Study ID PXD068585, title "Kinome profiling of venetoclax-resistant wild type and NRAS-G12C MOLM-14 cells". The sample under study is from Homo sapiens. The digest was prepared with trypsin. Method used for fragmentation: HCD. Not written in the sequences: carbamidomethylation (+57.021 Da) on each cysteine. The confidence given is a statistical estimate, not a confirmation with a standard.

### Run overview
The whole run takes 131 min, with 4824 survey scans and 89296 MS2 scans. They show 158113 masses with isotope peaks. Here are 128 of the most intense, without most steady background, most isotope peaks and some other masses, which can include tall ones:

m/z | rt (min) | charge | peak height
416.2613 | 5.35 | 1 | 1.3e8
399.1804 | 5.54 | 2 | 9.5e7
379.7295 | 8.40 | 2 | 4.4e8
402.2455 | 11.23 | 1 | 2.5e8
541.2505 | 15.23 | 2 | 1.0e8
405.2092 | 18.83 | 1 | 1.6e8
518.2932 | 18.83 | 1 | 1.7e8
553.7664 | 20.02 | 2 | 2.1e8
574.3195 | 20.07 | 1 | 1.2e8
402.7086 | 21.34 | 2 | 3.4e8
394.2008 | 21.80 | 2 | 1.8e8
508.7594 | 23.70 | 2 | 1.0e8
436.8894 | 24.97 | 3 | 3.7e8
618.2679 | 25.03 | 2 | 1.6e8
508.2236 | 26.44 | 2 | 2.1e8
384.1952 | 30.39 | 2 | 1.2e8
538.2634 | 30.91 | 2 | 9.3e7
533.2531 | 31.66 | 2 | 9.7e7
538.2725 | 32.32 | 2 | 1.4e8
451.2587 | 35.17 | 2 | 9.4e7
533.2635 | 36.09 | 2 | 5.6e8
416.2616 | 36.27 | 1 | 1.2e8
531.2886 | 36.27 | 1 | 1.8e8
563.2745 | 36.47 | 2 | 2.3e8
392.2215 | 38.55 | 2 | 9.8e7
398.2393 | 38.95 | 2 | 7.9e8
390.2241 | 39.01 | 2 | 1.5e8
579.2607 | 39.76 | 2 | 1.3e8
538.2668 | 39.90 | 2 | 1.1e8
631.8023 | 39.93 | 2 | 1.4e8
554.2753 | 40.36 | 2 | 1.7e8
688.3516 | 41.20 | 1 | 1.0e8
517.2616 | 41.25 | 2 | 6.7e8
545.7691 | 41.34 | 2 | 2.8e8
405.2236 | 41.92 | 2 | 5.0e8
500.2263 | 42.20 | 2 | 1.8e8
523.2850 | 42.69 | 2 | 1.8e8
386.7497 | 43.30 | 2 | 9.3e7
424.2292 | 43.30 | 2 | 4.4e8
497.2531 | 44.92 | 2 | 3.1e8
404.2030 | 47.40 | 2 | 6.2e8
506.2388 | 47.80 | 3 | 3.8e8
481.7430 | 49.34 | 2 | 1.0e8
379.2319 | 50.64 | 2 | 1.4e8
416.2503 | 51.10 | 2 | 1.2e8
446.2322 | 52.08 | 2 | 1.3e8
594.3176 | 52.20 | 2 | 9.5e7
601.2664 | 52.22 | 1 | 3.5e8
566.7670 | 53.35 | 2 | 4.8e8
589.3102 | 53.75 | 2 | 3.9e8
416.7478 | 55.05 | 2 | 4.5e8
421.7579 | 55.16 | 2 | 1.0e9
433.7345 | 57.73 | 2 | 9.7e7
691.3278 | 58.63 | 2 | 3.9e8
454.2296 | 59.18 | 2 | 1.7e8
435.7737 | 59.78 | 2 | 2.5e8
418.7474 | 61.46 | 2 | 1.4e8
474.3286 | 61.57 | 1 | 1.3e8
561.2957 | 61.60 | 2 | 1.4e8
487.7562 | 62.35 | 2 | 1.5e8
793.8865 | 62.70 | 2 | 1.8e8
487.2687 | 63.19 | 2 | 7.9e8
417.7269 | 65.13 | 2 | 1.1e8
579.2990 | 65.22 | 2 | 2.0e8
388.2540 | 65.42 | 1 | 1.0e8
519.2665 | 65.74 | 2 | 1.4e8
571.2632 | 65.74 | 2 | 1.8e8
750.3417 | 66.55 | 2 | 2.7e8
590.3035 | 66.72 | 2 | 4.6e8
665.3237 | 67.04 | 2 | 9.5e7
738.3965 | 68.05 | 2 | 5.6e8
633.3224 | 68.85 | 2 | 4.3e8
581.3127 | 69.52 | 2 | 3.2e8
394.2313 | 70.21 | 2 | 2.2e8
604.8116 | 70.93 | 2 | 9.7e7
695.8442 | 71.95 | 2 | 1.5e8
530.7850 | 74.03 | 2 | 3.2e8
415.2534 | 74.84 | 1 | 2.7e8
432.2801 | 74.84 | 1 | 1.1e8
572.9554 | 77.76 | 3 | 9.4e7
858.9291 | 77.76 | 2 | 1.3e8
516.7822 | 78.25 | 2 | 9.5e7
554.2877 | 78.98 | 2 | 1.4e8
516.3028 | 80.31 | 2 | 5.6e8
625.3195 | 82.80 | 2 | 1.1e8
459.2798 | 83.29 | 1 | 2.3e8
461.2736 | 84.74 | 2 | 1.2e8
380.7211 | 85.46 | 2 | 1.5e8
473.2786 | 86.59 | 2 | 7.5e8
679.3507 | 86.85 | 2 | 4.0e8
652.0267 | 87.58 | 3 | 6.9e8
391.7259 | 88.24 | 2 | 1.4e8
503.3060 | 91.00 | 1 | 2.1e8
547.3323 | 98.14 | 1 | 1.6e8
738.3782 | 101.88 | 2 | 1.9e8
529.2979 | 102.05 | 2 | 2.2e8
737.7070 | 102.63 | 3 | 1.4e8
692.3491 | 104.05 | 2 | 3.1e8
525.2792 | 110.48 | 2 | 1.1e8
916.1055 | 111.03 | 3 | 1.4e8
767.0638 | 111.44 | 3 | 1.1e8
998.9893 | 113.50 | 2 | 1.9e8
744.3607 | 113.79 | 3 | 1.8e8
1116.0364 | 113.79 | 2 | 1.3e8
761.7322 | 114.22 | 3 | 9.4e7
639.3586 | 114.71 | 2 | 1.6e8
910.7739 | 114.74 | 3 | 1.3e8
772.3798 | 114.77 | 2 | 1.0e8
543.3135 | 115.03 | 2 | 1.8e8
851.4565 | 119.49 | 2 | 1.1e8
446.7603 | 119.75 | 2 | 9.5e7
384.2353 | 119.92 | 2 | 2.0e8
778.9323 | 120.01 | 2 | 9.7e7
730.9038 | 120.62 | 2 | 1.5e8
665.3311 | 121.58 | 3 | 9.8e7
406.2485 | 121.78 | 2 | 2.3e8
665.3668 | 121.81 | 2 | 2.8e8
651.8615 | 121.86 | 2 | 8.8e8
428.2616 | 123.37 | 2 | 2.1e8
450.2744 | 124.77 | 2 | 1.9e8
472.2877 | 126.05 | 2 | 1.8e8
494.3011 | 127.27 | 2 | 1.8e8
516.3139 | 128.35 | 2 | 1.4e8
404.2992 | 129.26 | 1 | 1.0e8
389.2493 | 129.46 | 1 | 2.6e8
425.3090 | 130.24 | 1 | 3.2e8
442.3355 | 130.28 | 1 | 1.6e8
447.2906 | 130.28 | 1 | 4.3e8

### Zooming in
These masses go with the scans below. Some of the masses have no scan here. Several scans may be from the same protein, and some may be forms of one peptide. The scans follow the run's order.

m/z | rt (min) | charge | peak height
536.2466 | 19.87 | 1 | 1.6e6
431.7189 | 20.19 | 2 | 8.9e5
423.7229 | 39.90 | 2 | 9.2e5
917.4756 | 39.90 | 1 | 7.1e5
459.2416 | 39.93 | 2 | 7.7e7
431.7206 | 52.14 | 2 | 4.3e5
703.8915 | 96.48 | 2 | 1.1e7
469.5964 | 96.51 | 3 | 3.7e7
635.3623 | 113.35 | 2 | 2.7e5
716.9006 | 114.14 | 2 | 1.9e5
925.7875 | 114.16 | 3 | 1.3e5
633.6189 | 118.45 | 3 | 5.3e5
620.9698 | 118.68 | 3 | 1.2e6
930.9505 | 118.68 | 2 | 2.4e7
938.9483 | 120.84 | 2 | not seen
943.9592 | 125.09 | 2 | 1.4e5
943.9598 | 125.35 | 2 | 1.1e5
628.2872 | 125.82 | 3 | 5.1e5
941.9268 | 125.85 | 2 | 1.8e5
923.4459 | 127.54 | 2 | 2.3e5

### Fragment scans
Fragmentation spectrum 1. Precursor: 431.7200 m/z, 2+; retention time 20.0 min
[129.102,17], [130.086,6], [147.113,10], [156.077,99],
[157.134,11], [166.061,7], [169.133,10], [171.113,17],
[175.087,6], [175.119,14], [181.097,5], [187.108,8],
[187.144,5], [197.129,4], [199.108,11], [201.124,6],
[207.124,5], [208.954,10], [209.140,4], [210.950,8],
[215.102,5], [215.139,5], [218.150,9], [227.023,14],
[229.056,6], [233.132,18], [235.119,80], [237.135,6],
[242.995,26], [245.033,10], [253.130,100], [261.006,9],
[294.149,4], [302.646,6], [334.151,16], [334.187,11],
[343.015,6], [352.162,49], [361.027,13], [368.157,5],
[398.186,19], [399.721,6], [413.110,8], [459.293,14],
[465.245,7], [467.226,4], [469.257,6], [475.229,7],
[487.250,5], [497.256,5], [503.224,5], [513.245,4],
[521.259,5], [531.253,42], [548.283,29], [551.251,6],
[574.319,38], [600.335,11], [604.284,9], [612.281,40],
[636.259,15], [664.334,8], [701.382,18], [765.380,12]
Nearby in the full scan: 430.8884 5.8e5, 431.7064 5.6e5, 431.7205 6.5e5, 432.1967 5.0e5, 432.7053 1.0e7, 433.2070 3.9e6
Interpreted peaks:
147.113  y1 +K
294.149  y2 +M[+15.9949]
551.251  y4 +EQ
664.334  y5 +I
765.380  y6 +T
199.108  b2 +PT
129.102  y1-H2O
130.086  y1-NH3
487.250  y4-CH4SO
600.335  y5-CH4SO
701.382  y6-CH4SO
181.097  b2-H2O
171.113  a2
399.721  prec-CH4SO 2+
Best hit: PTIEQM[+15.9949]K
Confidence in the match: likely
From: Mitogen-activated protein kinase 1 (MAPK1, P28482), if the peptide is right

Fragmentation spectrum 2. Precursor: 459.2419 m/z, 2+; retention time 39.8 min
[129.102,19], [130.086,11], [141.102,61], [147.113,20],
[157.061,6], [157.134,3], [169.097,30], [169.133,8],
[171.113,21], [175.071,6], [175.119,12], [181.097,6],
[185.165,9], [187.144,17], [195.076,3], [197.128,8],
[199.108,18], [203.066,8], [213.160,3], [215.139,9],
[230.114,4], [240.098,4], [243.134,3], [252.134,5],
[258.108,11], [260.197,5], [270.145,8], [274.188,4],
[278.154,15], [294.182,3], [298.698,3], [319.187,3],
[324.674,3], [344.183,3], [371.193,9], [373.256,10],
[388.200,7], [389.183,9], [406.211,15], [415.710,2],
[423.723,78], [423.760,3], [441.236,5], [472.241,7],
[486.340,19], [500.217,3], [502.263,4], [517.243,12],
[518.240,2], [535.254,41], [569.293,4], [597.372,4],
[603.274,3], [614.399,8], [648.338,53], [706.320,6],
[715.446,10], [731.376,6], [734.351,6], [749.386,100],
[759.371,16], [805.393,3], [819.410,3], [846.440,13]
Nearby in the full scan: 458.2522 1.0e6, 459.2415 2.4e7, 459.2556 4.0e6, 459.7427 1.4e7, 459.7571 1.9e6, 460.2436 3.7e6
Interpreted peaks:
147.113  y1 +K
278.154  y2 +M
406.211  y3 +Q
535.254  y4 +E
648.338  y5 +I
324.674  y5 2+
749.386  y6 +T
846.440  y7 +P
423.723  y7 2+
169.097  b2 +AP
270.145  b3 +T
129.102  y1-H2O
130.086  y1-NH3
388.200  y3-H2O
389.183  y3-NH3
517.243  y4-H2O
731.376  y6-H2O
252.134  b3-H2O
141.102  a2
171.113  internal PT-CO
181.097  internal PT-H2O
187.144  internal TI-CO
197.128  internal TI-H2O
199.108  internal PT
215.139  internal TI
230.114  internal EQ-CO
240.098  internal EQ-H2O
243.134  internal IE
258.108  internal EQ
344.183  internal TIE
371.193  internal IEQ
441.236  internal PTIE
472.241  internal TIEQ
569.293  internal PTIEQ
Best hit: APTIEQMK
Confidence in the match: confident
From: Mitogen-activated protein kinase 1 (MAPK1, P28482)

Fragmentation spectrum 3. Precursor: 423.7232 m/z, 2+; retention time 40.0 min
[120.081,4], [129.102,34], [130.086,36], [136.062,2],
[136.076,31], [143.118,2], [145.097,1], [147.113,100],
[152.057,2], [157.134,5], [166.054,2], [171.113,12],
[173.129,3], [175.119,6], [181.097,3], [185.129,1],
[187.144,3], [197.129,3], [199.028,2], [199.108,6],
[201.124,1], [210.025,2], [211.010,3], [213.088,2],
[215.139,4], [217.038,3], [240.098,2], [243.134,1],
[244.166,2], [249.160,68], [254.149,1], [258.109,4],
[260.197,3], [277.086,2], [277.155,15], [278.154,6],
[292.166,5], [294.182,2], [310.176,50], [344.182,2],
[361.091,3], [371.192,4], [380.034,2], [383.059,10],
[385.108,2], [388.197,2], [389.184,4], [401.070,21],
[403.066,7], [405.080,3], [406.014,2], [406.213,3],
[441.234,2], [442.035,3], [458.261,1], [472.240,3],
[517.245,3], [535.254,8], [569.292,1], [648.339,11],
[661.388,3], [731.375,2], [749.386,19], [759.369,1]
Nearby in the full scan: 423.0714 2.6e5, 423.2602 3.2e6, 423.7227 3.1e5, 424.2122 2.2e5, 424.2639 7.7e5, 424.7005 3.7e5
Against scan 2, this peptide measures about 71.04 Da lighter. The two peak together, so the shorter may have broken off the longer in the ion source. The peaks in common include scan 2's y1, y2, y3, y4, y5 and y6. Shifted by that mass: that scan's b3 to 199.108 (b2 here).
Interpreted peaks:
147.113  y1 +K
278.154  y2 +M
406.213  y3 +Q
535.254  y4 +E
648.339  y5 +I
749.386  y6 +T
199.108  b2 +PT
441.234  b4 +IE
569.292  b5 +Q
129.102  y1-H2O
130.086  y1-NH3
389.184  y3-NH3
517.245  y4-H2O
731.375  y6-H2O
181.097  b2-H2O
294.182  b3-H2O
171.113  a2
344.182  internal TIE
371.192  internal IEQ
472.240  internal TIEQ
Best hit: PTIEQMK
Confidence in the match: confident
From: Mitogen-activated protein kinase 1 (MAPK1, P28482)

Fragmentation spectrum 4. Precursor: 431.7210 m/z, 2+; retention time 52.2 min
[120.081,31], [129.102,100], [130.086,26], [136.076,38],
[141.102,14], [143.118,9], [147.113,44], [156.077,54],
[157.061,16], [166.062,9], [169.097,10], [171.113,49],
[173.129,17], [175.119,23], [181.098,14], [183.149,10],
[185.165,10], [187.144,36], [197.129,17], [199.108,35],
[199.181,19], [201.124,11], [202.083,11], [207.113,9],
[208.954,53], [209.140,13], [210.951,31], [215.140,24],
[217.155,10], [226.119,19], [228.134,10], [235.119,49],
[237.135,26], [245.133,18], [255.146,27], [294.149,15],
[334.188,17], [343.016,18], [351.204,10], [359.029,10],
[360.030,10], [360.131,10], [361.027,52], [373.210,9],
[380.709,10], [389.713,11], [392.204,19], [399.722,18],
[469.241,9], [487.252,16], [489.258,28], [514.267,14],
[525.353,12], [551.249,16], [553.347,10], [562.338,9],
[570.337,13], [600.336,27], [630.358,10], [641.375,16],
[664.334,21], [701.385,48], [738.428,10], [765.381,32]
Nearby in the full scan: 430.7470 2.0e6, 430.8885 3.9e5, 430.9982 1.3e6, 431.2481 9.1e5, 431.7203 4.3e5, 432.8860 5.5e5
Against scan 3, the neutral mass is about 16.00 Da heavier. Recurring here: scan 3's b2 and y1. Shifted by that mass: scan 3's y2 to 294.149, y4 to 551.249, y5 to 664.334, y6 to 765.381.
Interpreted peaks:
147.113  y1 +K
294.149  y2 +M[+15.9949]
551.249  y4 +EQ
664.334  y5 +I
765.381  y6 +T
199.108  b2 +PT
129.102  y1-H2O
130.086  y1-NH3
487.252  y4-CH4SO
600.336  y5-CH4SO
701.385  y6-CH4SO
181.098  b2-H2O
171.113  a2
399.722  prec-CH4SO 2+
Best hit: PTIEQM[+15.9949]K
Confidence in the match: confident
From: Mitogen-activated protein kinase 1 (MAPK1, P28482)

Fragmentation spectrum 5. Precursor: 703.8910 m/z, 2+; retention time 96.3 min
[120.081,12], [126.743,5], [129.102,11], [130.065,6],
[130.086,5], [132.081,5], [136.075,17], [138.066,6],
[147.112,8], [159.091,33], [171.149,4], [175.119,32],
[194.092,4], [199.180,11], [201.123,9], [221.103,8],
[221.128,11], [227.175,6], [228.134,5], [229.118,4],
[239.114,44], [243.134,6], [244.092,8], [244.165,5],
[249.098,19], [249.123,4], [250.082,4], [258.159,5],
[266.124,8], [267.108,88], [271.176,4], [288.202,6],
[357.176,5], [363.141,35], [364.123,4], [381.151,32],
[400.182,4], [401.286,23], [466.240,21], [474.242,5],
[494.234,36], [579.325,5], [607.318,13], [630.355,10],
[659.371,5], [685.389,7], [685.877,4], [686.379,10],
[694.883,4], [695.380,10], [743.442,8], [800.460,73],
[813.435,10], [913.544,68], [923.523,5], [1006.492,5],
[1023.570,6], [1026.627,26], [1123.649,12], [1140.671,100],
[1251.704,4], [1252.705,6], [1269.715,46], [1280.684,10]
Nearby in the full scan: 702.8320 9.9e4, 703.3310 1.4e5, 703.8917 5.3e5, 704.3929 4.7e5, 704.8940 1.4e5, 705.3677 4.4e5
Interpreted peaks:
175.119  y1 +R
288.202  y2 +I
401.286  y3 +I
630.355  y5 +ND
743.442  y6 +I
800.460  y7 +G
913.544  y8 +I
1026.627  y9 +I
1140.671  y10 +N
1269.715  y11 +E
267.108  b2 +HE
381.151  b3 +N
494.234  b4 +I
607.318  b5 +I
1006.492  b9
271.176  y2-NH3
1123.649  y10-NH3
1251.704  y11-H2O
249.098  b2-H2O
363.141  b3-H2O
364.123  b3-NH3
239.114  a2
466.240  a4
579.325  a5
694.883  prec-H2O 2+
695.380  prec-NH3 2+
199.180  internal II-CO
201.123  internal DI-CO
227.175  internal II
228.134  internal NI
229.118  internal DI
244.092  internal EN
357.176  internal ENI
400.182  internal GIND
Best hit: HENIIGINDIIR
Confidence in the match: confident
From: Mitogen-activated protein kinase 1 (MAPK1, P28482)

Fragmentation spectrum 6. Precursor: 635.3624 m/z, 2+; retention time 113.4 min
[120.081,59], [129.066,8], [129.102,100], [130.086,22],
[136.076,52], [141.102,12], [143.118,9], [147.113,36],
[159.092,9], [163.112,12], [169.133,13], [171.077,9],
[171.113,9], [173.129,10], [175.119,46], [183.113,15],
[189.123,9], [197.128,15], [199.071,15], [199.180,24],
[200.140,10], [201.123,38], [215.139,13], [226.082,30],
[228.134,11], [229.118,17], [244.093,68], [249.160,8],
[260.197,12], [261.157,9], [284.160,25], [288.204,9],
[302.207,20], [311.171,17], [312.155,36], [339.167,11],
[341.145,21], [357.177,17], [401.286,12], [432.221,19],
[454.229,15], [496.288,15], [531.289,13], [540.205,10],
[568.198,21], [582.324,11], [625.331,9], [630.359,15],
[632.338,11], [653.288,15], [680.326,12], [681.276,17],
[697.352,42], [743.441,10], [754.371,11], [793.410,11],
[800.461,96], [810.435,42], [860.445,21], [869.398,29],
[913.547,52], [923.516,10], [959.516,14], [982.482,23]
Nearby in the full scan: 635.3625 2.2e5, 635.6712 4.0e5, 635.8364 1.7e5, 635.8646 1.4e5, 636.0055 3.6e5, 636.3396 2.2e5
Compared with scan 5, the neutral mass is about 137.06 Da lighter. The peaks in common include that scan's y1, y2, y3, y5, y6, y7 and y8. Moved by the same mass: scan 5's b3 to 244.093 (b2 here), b4 to 357.177 (b3 here).
Interpreted peaks:
175.119  y1 +R
288.204  y2 +I
401.286  y3 +I
630.359  y5 +ND
743.441  y6 +I
800.461  y7 +G
913.547  y8 +I
244.093  b2 +EN
357.177  b3 +I
226.082  b2-H2O
339.167  b3-H2O
Best hit: ENIIGINDIIR
Confidence in the match: confident
From: Mitogen-activated protein kinase 1 (MAPK1, P28482)

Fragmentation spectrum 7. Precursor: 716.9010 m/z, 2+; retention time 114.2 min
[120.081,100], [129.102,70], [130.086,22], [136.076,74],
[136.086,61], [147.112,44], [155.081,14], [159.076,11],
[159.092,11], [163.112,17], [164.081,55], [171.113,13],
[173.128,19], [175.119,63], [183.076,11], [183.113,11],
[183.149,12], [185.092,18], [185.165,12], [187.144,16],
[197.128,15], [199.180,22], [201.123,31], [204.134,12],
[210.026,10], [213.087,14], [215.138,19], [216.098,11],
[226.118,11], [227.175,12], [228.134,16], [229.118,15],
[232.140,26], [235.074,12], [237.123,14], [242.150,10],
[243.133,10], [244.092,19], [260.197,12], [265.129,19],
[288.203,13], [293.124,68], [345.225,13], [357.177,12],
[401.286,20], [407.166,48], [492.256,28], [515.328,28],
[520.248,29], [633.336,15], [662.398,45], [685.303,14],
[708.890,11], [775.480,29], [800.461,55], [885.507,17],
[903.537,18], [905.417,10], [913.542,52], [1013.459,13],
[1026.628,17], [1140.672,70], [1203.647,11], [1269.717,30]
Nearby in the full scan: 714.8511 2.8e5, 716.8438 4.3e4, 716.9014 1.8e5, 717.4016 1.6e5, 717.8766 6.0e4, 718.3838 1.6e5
Relative to scan 5, this peptide measures about 26.02 Da heavier. The peaks in common include scan 5's y1, y2, y3, y7, y8, y9, y10 and y11. Moved by the same mass: scan 5's b2 to 293.124, b3 to 407.166, b4 to 520.248, b5 to 633.336.
Interpreted peaks:
175.119  y1 +R
288.203  y2 +I
401.286  y3 +I
800.461  y7
913.542  y8 +I
1026.628  y9 +I
1140.672  y10 +N
1269.717  y11 +E
164.081  b1 +[+26.0157]-H
293.124  b2 +E
407.166  b3 +N
520.248  b4 +I
633.336  b5 +I
136.086  a1
265.129  a2
492.256  a4
357.177  internal ENI
Best hit: [+26.0157]-HENIIGINDIIR
Confidence in the match: probable
From: Mitogen-activated protein kinase 1 (MAPK1, P28482)

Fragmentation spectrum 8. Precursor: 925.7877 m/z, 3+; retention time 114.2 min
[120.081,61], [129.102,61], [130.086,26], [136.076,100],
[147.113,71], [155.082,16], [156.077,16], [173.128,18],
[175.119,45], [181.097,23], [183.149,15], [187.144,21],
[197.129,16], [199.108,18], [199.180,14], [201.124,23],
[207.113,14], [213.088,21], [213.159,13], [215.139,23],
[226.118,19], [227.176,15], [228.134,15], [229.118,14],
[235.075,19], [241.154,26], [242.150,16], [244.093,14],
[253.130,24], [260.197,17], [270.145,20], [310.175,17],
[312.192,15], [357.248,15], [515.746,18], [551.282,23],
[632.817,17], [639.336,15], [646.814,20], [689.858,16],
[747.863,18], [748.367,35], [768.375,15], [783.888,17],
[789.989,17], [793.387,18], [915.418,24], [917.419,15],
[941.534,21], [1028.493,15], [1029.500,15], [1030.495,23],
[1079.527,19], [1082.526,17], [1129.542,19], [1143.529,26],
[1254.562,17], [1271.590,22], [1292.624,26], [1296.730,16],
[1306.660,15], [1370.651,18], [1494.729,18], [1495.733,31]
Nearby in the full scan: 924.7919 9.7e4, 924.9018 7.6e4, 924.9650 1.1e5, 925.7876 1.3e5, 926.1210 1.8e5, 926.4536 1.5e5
Interpreted peaks:
147.113  y1 +K
310.175  y2 +Y
639.336  y5 +TDL
768.375  y6 +E
915.418  y7 +M[+15.9949]
1028.493  y8 +L
1143.529  y9 +D
1271.590  y10 +Q
1370.651  y11 +V
270.145  b3 +APT
1030.495  b9
515.746  b9 2+
1129.542  b10 +V
1292.624  b11 +Y
646.814  b11 2+
129.102  y1-H2O
130.086  y1-NH3
1079.527  y9-CH4SO
1254.562  y10-NH3
1306.660  y11-CH4SO
242.150  a3
312.192  internal PTI
136.076  imm(Y)
1029.500  y8 13C
Best hit: APTIEQM[+15.9949]KDVYIVQDLM[+15.9949]ETDLYK
Confidence in the match: confident
From: Mitogen-activated protein kinase 1 (MAPK1, P28482)

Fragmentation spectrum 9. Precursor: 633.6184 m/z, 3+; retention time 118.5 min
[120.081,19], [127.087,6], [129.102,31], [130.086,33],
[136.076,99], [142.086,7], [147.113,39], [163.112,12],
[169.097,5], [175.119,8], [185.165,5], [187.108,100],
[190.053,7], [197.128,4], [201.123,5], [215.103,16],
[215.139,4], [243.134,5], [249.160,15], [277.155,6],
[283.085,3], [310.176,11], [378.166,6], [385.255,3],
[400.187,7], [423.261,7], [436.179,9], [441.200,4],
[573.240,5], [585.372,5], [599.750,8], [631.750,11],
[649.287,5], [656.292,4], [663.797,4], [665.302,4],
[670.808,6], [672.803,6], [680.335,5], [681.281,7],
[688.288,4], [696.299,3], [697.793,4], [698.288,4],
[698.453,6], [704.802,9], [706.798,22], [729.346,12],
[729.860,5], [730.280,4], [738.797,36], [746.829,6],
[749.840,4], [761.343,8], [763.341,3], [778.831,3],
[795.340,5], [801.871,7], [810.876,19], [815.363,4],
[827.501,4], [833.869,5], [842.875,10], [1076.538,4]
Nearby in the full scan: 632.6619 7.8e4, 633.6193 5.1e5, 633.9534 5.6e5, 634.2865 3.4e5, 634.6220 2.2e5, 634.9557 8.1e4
Interpreted peaks:
147.113  y1 +K
310.176  y2 +Y
423.261  y3 +L
704.802  y11 2+
761.343  y12 2+ +I
842.875  y13 2+ +Y
215.103  b2 +DV
378.166  b3 +Y
129.102  y1-H2O
130.086  y1-NH3
672.803  y11-CH4SO 2+
729.346  y12-CH4SO 2+
810.876  y13-CH4SO 2+
833.869  y13-H2O 2+
187.108  a2
249.160  internal YI-CO
277.155  internal YI
136.076  imm(Y)
Best hit: DVYIVQDLM[+15.9949]ETDLYK and a calcium ion in place of two protons (+37.947 Da), position not fixed by the fragments
Confidence in the match: possible
From: Mitogen-activated protein kinase 1 (MAPK1, P28482) (or a close relative), if the peptide is right

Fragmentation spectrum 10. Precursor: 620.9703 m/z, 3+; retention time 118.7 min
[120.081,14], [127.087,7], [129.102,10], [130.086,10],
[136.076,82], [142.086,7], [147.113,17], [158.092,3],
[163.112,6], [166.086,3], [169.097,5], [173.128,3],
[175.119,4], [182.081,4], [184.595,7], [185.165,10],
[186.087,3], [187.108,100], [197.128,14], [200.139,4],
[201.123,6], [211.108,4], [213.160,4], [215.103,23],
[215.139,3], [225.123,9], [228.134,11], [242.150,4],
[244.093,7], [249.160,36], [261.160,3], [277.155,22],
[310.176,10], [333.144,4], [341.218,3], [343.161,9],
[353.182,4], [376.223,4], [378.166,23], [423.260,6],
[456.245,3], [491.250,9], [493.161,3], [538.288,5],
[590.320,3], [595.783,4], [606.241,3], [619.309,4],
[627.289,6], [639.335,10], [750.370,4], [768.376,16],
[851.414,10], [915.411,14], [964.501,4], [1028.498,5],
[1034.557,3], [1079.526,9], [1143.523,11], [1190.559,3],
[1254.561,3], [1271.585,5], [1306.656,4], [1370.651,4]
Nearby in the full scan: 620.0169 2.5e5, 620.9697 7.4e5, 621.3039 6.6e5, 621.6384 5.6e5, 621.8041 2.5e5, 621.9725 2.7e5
Relative to scan 8, the neutral mass is about 914.45 Da lighter. The peaks in common include scan 8's y2, y5, y6, y7, y8, y9, y10 and y11. Shifted by that mass: that scan's b11 to 378.166 (b3 here).
Interpreted peaks:
147.113  y1 +K
310.176  y2 +Y
423.260  y3 +L
538.288  y4 +D
639.335  y5 +T
768.376  y6 +E
915.411  y7 +M[+15.9949]
1028.498  y8 +L
1143.523  y9 +D
1271.585  y10 +Q
1370.651  y11 +V
215.103  b2 +DV
378.166  b3 +Y
491.250  b4 +I
590.320  b5 +V
129.102  y1-H2O
130.086  y1-NH3
750.370  y6-H2O
851.414  y7-CH4SO
964.501  y8-CH4SO
1079.526  y9-CH4SO
1254.561  y10-NH3
627.289  y10-H2O 2+
1306.656  y11-CH4SO
187.108  a2
185.165  internal IV-CO
200.139  internal VQ-CO
213.160  internal IV
228.134  internal VQ
244.093  internal QD
249.160  internal YI-CO
277.155  internal YI
341.218  internal IVQ
343.161  internal VQD
376.223  internal VYI
456.245  internal IVQD
493.161  internal M[+15.9949]ETD
136.076  imm(Y)
Best hit: DVYIVQDLM[+15.9949]ETDLYK
Confidence in the match: confident
From: Mitogen-activated protein kinase 1 (MAPK1, P28482) (or a close relative)

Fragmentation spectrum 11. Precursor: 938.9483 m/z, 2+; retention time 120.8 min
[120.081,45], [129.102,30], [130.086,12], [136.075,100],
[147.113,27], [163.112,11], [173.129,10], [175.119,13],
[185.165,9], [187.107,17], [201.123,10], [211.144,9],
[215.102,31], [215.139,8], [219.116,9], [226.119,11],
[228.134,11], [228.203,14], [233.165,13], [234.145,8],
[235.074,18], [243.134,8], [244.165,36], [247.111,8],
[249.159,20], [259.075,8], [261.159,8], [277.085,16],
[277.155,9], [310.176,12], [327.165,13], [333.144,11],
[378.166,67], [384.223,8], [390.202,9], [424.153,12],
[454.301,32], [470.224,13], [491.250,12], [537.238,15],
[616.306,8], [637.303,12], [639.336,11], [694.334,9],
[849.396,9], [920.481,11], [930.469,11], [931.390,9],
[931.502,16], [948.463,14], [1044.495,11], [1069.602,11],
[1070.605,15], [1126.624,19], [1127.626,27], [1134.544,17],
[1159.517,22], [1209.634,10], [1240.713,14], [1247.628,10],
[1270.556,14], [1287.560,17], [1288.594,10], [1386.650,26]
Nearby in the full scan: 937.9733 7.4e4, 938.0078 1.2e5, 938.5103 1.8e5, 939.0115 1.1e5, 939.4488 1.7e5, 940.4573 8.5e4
Compared with scan 10, the neutral mass is about 15.99 Da heavier. Recurring here: scan 10's b2, b3, b4, y1, y2 and y5. Moved by the same mass: that scan's y8 to 1044.495, y9 to 1159.517, y11 to 1386.650.
Interpreted peaks:
147.113  y1 +K
310.176  y2 +Y
639.336  y5 +TDL
1044.495  y8 +LM[+31.9898]E
1159.517  y9 +D
1386.650  y11 +VQ
215.102  b2 +DV
378.166  b3 +Y
491.250  b4 +I
129.102  y1-H2O
130.086  y1-NH3
1270.556  y10-NH3
187.107  a2
136.075  imm(Y)
Best hit: DVYIVQDLM[+31.9898]ETDLYK
Confidence in the match: probable
From: Mitogen-activated protein kinase 1 (MAPK1, P28482) (or a close relative)

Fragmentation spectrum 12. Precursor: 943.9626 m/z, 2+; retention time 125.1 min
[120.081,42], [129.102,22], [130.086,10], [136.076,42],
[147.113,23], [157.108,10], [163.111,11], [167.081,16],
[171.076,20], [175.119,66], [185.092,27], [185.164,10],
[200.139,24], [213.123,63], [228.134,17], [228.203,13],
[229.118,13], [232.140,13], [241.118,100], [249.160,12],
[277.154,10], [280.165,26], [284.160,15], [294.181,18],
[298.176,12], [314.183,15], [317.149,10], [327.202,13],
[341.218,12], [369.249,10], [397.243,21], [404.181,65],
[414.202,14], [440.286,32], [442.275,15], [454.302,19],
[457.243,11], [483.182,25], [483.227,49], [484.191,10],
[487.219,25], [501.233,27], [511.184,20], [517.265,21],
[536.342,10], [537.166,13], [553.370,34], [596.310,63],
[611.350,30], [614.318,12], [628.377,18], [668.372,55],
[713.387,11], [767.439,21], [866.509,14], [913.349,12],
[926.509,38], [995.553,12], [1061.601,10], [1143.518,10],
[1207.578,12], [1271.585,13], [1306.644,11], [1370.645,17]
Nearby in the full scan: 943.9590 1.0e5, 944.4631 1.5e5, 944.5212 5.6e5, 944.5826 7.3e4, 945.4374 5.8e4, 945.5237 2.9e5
Interpreted peaks:
147.113  y1 +K
1143.518  y9
1271.585  y10 +Q
1370.645  y11 +V
241.118  b2 +[+26.0157]-DV
404.181  b3 +Y
517.265  b4 +I
129.102  y1-H2O
130.086  y1-NH3
1207.578  y10-CH4SO
1306.644  y11-CH4SO
213.123  a2
341.218  internal IVQ
136.076  imm(Y)
Best hit: [+26.0157]-DVYIVQDLM[+15.9949]ETDLYK
Confidence in the match: unlikely
From: Mitogen-activated protein kinase 1 (MAPK1, P28482) (or a close relative), if the peptide is right

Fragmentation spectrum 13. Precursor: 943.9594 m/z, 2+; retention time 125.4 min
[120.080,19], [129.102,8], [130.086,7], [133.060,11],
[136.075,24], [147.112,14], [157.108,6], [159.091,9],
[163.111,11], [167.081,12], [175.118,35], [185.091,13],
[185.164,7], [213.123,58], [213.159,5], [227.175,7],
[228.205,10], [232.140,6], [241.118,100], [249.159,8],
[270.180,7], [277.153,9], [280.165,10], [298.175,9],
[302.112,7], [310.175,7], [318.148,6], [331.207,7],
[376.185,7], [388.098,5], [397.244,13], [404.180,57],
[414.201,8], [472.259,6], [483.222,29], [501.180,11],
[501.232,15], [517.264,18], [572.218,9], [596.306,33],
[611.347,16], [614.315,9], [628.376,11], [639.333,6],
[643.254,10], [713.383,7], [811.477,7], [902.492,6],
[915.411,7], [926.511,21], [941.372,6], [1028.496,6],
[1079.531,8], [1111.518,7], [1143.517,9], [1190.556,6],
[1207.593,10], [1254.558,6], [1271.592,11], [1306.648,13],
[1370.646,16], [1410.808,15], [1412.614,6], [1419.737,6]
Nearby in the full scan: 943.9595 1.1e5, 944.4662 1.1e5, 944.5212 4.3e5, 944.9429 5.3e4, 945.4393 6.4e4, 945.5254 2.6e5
Relative to scan 10, this peptide measures about 26.02 Da heavier. The peaks in common include that scan's y1, y2, y5, y7, y8, y9 and y11. Shifted by that mass: scan 10's b2 to 241.118, b3 to 404.180, b4 to 517.264.
Interpreted peaks:
147.112  y1 +K
310.175  y2 +Y
639.333  y5 +TDL
915.411  y7 +M[+15.9949]E
1028.496  y8 +L
1143.517  y9 +D
1370.646  y11 +VQ
241.118  b2 +[+26.0157]-DV
404.180  b3 +Y
517.264  b4 +I
129.102  y1-H2O
130.086  y1-NH3
1254.558  y10-NH3
1306.648  y11-CH4SO
1419.737  y12-CH4SO
213.123  a2
376.185  a3
185.164  internal IV-CO
213.159  internal IV
249.159  internal YI-CO
277.153  internal YI
136.075  imm(Y)
Best hit: [+26.0157]-DVYIVQDLM[+15.9949]ETDLYK
Confidence in the match: probable
From: Mitogen-activated protein kinase 1 (MAPK1, P28482) (or a close relative)

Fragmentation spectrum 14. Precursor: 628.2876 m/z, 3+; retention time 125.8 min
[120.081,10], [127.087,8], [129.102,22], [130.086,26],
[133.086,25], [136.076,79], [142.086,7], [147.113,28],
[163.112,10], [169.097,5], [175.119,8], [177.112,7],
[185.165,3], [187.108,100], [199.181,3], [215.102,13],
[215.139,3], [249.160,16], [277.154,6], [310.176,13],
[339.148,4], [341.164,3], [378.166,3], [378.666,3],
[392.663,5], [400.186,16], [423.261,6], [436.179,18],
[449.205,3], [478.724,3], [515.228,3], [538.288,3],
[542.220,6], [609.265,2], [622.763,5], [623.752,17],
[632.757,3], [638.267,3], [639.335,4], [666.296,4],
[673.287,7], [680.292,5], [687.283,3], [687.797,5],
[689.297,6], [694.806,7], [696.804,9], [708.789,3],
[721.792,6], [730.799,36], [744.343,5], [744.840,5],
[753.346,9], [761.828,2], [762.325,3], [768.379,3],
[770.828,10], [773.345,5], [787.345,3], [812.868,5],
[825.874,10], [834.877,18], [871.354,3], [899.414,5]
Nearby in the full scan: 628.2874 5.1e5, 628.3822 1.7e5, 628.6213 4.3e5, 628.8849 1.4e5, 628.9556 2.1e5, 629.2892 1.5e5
Compared with scan 11, this peptide measures about 5.96 Da heavier. Recurring here: that scan's b2, b3, y1, y2 and y5.
Interpreted peaks:
147.113  y1 +K
310.176  y2 +Y
423.261  y3 +L
538.288  y4 +D
639.335  y5 +T
768.379  y6 +E
899.414  y7 +M
696.804  y11 2+
753.346  y12 2+ +I
834.877  y13 2+ +Y
215.102  b2 +DV
378.166  b3 +Y
871.354  b7
129.102  y1-H2O
130.086  y1-NH3
638.267  y10-H2O 2+
687.797  y11-H2O 2+
744.343  y12-H2O 2+
744.840  y12-NH3 2+
825.874  y13-H2O 2+
187.108  a2
249.160  internal YI-CO
277.154  internal YI
136.076  imm(Y)
Best hit: DVYIVQDLMETDLYK and a calcium ion in place of two protons (+37.947 Da), position not fixed by the fragments
Confidence in the match: probable
From: Mitogen-activated protein kinase 1 (MAPK1, P28482) (or a close relative)

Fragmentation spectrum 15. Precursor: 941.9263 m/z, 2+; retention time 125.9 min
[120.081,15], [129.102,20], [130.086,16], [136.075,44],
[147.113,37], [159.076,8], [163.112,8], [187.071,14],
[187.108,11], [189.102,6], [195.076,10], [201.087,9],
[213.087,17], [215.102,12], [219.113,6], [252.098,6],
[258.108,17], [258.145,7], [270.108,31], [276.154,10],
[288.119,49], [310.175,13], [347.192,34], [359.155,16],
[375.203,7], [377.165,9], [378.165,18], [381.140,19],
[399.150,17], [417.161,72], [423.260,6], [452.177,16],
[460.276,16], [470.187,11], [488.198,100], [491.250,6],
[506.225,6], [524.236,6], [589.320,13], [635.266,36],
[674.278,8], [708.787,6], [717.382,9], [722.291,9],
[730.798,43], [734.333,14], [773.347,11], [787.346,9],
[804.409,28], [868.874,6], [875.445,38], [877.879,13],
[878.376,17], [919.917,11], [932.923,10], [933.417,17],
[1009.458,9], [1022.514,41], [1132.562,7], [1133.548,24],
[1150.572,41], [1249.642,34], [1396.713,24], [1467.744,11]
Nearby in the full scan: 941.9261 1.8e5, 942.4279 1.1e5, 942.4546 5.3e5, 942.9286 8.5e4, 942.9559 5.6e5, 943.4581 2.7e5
Interpreted peaks:
147.113  y1 +K
310.175  y2 +Y
423.260  y3 +L
215.102  b2 +DV
378.165  b3 +Y
491.250  b4 +I
129.102  y1-H2O
130.086  y1-NH3
187.108  a2
932.923  prec-H2O 2+
933.417  prec-NH3 2+
136.075  imm(Y)
Best hit: DVYIVQDLMETDLYK and a calcium ion in place of two protons (+37.947 Da), position not fixed by the fragments
Confidence in the match: possible
From: Mitogen-activated protein kinase 1 (MAPK1, P28482) (or a close relative), if the peptide is right

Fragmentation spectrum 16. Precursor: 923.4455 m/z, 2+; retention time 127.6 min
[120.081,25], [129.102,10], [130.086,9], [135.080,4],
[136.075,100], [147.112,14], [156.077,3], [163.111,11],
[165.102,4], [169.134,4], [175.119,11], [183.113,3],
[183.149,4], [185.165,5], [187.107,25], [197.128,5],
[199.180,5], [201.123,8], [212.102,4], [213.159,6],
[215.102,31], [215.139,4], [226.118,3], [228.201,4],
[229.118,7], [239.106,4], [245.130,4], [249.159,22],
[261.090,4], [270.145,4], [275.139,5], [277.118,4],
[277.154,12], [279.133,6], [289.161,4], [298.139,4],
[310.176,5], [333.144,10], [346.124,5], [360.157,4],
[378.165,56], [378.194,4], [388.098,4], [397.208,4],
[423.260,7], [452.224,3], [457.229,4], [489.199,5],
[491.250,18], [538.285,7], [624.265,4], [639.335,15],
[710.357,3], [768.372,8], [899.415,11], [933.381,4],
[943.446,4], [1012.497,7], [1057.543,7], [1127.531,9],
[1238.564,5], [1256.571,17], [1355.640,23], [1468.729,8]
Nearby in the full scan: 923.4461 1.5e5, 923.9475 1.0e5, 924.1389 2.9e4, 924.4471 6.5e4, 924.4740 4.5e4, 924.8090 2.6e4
Against scan 10, the neutral mass is about 15.01 Da lighter. Recurring here: that scan's b3, b4, y1, y2, y3, y4, y5 and y6. Shifted by that mass: scan 10's y10 to 1256.571, y11 to 1355.640.
Interpreted peaks:
147.112  y1 +K
310.176  y2 +Y
423.260  y3 +L
538.285  y4 +D
639.335  y5 +T
768.372  y6 +E
899.415  y7 +M
1012.497  y8 +L
1127.531  y9 +D
1256.571  y10 +Q[+0.9840]
1355.640  y11 +V
1468.729  y12 +I
215.102  b2 +DV
378.165  b3 +Y
491.250  b4 +I
129.102  y1-H2O
130.086  y1-NH3
1238.564  y10-H2O
360.157  b3-H2O
187.107  a2
185.165  internal IV-CO
201.123  internal VQ[+0.9840]-CO
213.159  internal IV
229.118  internal VQ[+0.9840]
245.130  internal LM
249.159  internal YI-CO
261.090  internal ME
277.154  internal YI
346.124  internal ETD
457.229  internal IVQ[+0.9840]D
489.199  internal Q[+0.9840]DLM
136.075  imm(Y)
Best hit: DVYIVQ[+0.9840]DLMETDLYK
Confidence in the match: confident
From: Mitogen-activated protein kinase 1 (MAPK1, P28482) (or a close relative)

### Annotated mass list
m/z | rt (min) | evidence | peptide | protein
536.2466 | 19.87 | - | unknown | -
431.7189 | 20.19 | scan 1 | PTIEQM[+15.9949]K (uncertain) | MAPK1, if the peptide is right
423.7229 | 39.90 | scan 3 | PTIEQMK | MAPK1
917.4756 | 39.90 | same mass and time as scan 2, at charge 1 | APTIEQMK | MAPK1
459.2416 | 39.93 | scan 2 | APTIEQMK | MAPK1
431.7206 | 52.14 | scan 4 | PTIEQM[+15.9949]K | MAPK1
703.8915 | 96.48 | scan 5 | HENIIGINDIIR | MAPK1
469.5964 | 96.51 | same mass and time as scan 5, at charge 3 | HENIIGINDIIR | MAPK1
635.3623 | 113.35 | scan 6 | ENIIGINDIIR | MAPK1
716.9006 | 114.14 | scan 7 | [+26.0157]-HENIIGINDIIR | MAPK1
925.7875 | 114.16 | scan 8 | APTIEQM[+15.9949]KDVYIVQDLM[+15.9949]ETDLYK | MAPK1
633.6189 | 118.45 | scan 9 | DVYIVQDLM[+15.9949]ETDLYK with a calcium ion in place of two protons (+37.947 Da); the site is not settled (only a guess) | MAPK1 (or a close relative), if the peptide is right
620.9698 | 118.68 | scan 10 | DVYIVQDLM[+15.9949]ETDLYK | MAPK1 (or a close relative)
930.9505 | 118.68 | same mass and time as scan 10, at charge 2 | DVYIVQDLM[+15.9949]ETDLYK | MAPK1 (or a close relative)
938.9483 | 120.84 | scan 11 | DVYIVQDLM[+31.9898]ETDLYK | MAPK1 (or a close relative)
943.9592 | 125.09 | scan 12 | [+26.0157]-DVYIVQDLM[+15.9949]ETDLYK (only a guess) | MAPK1 (or a close relative), if the peptide is right
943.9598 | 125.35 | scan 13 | [+26.0157]-DVYIVQDLM[+15.9949]ETDLYK | MAPK1 (or a close relative)
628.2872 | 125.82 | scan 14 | DVYIVQDLMETDLYK plus a calcium ion in place of two protons (+37.947 Da), site not determined | MAPK1 (or a close relative)
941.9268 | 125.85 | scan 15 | DVYIVQDLMETDLYK and a calcium ion in place of two protons (+37.947 Da), position not fixed by the fragments (only a guess) | MAPK1 (or a close relative), if the peptide is right
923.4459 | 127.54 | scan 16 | DVYIVQ[+0.9840]DLMETDLYK | MAPK1 (or a close relative)

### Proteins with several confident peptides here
- Scans 2, 3, 4, 5, 6, 7, 8, 10, 11, 13, 14 and 16: 6 peptides of Mitogen-activated protein kinase 1 (MAPK1, P28482). These scans cover residues 80-114 of its 360 residues. 1 of the peptides could also come from a close relative. Scans 1, 9, 12 and 15 may belong here too.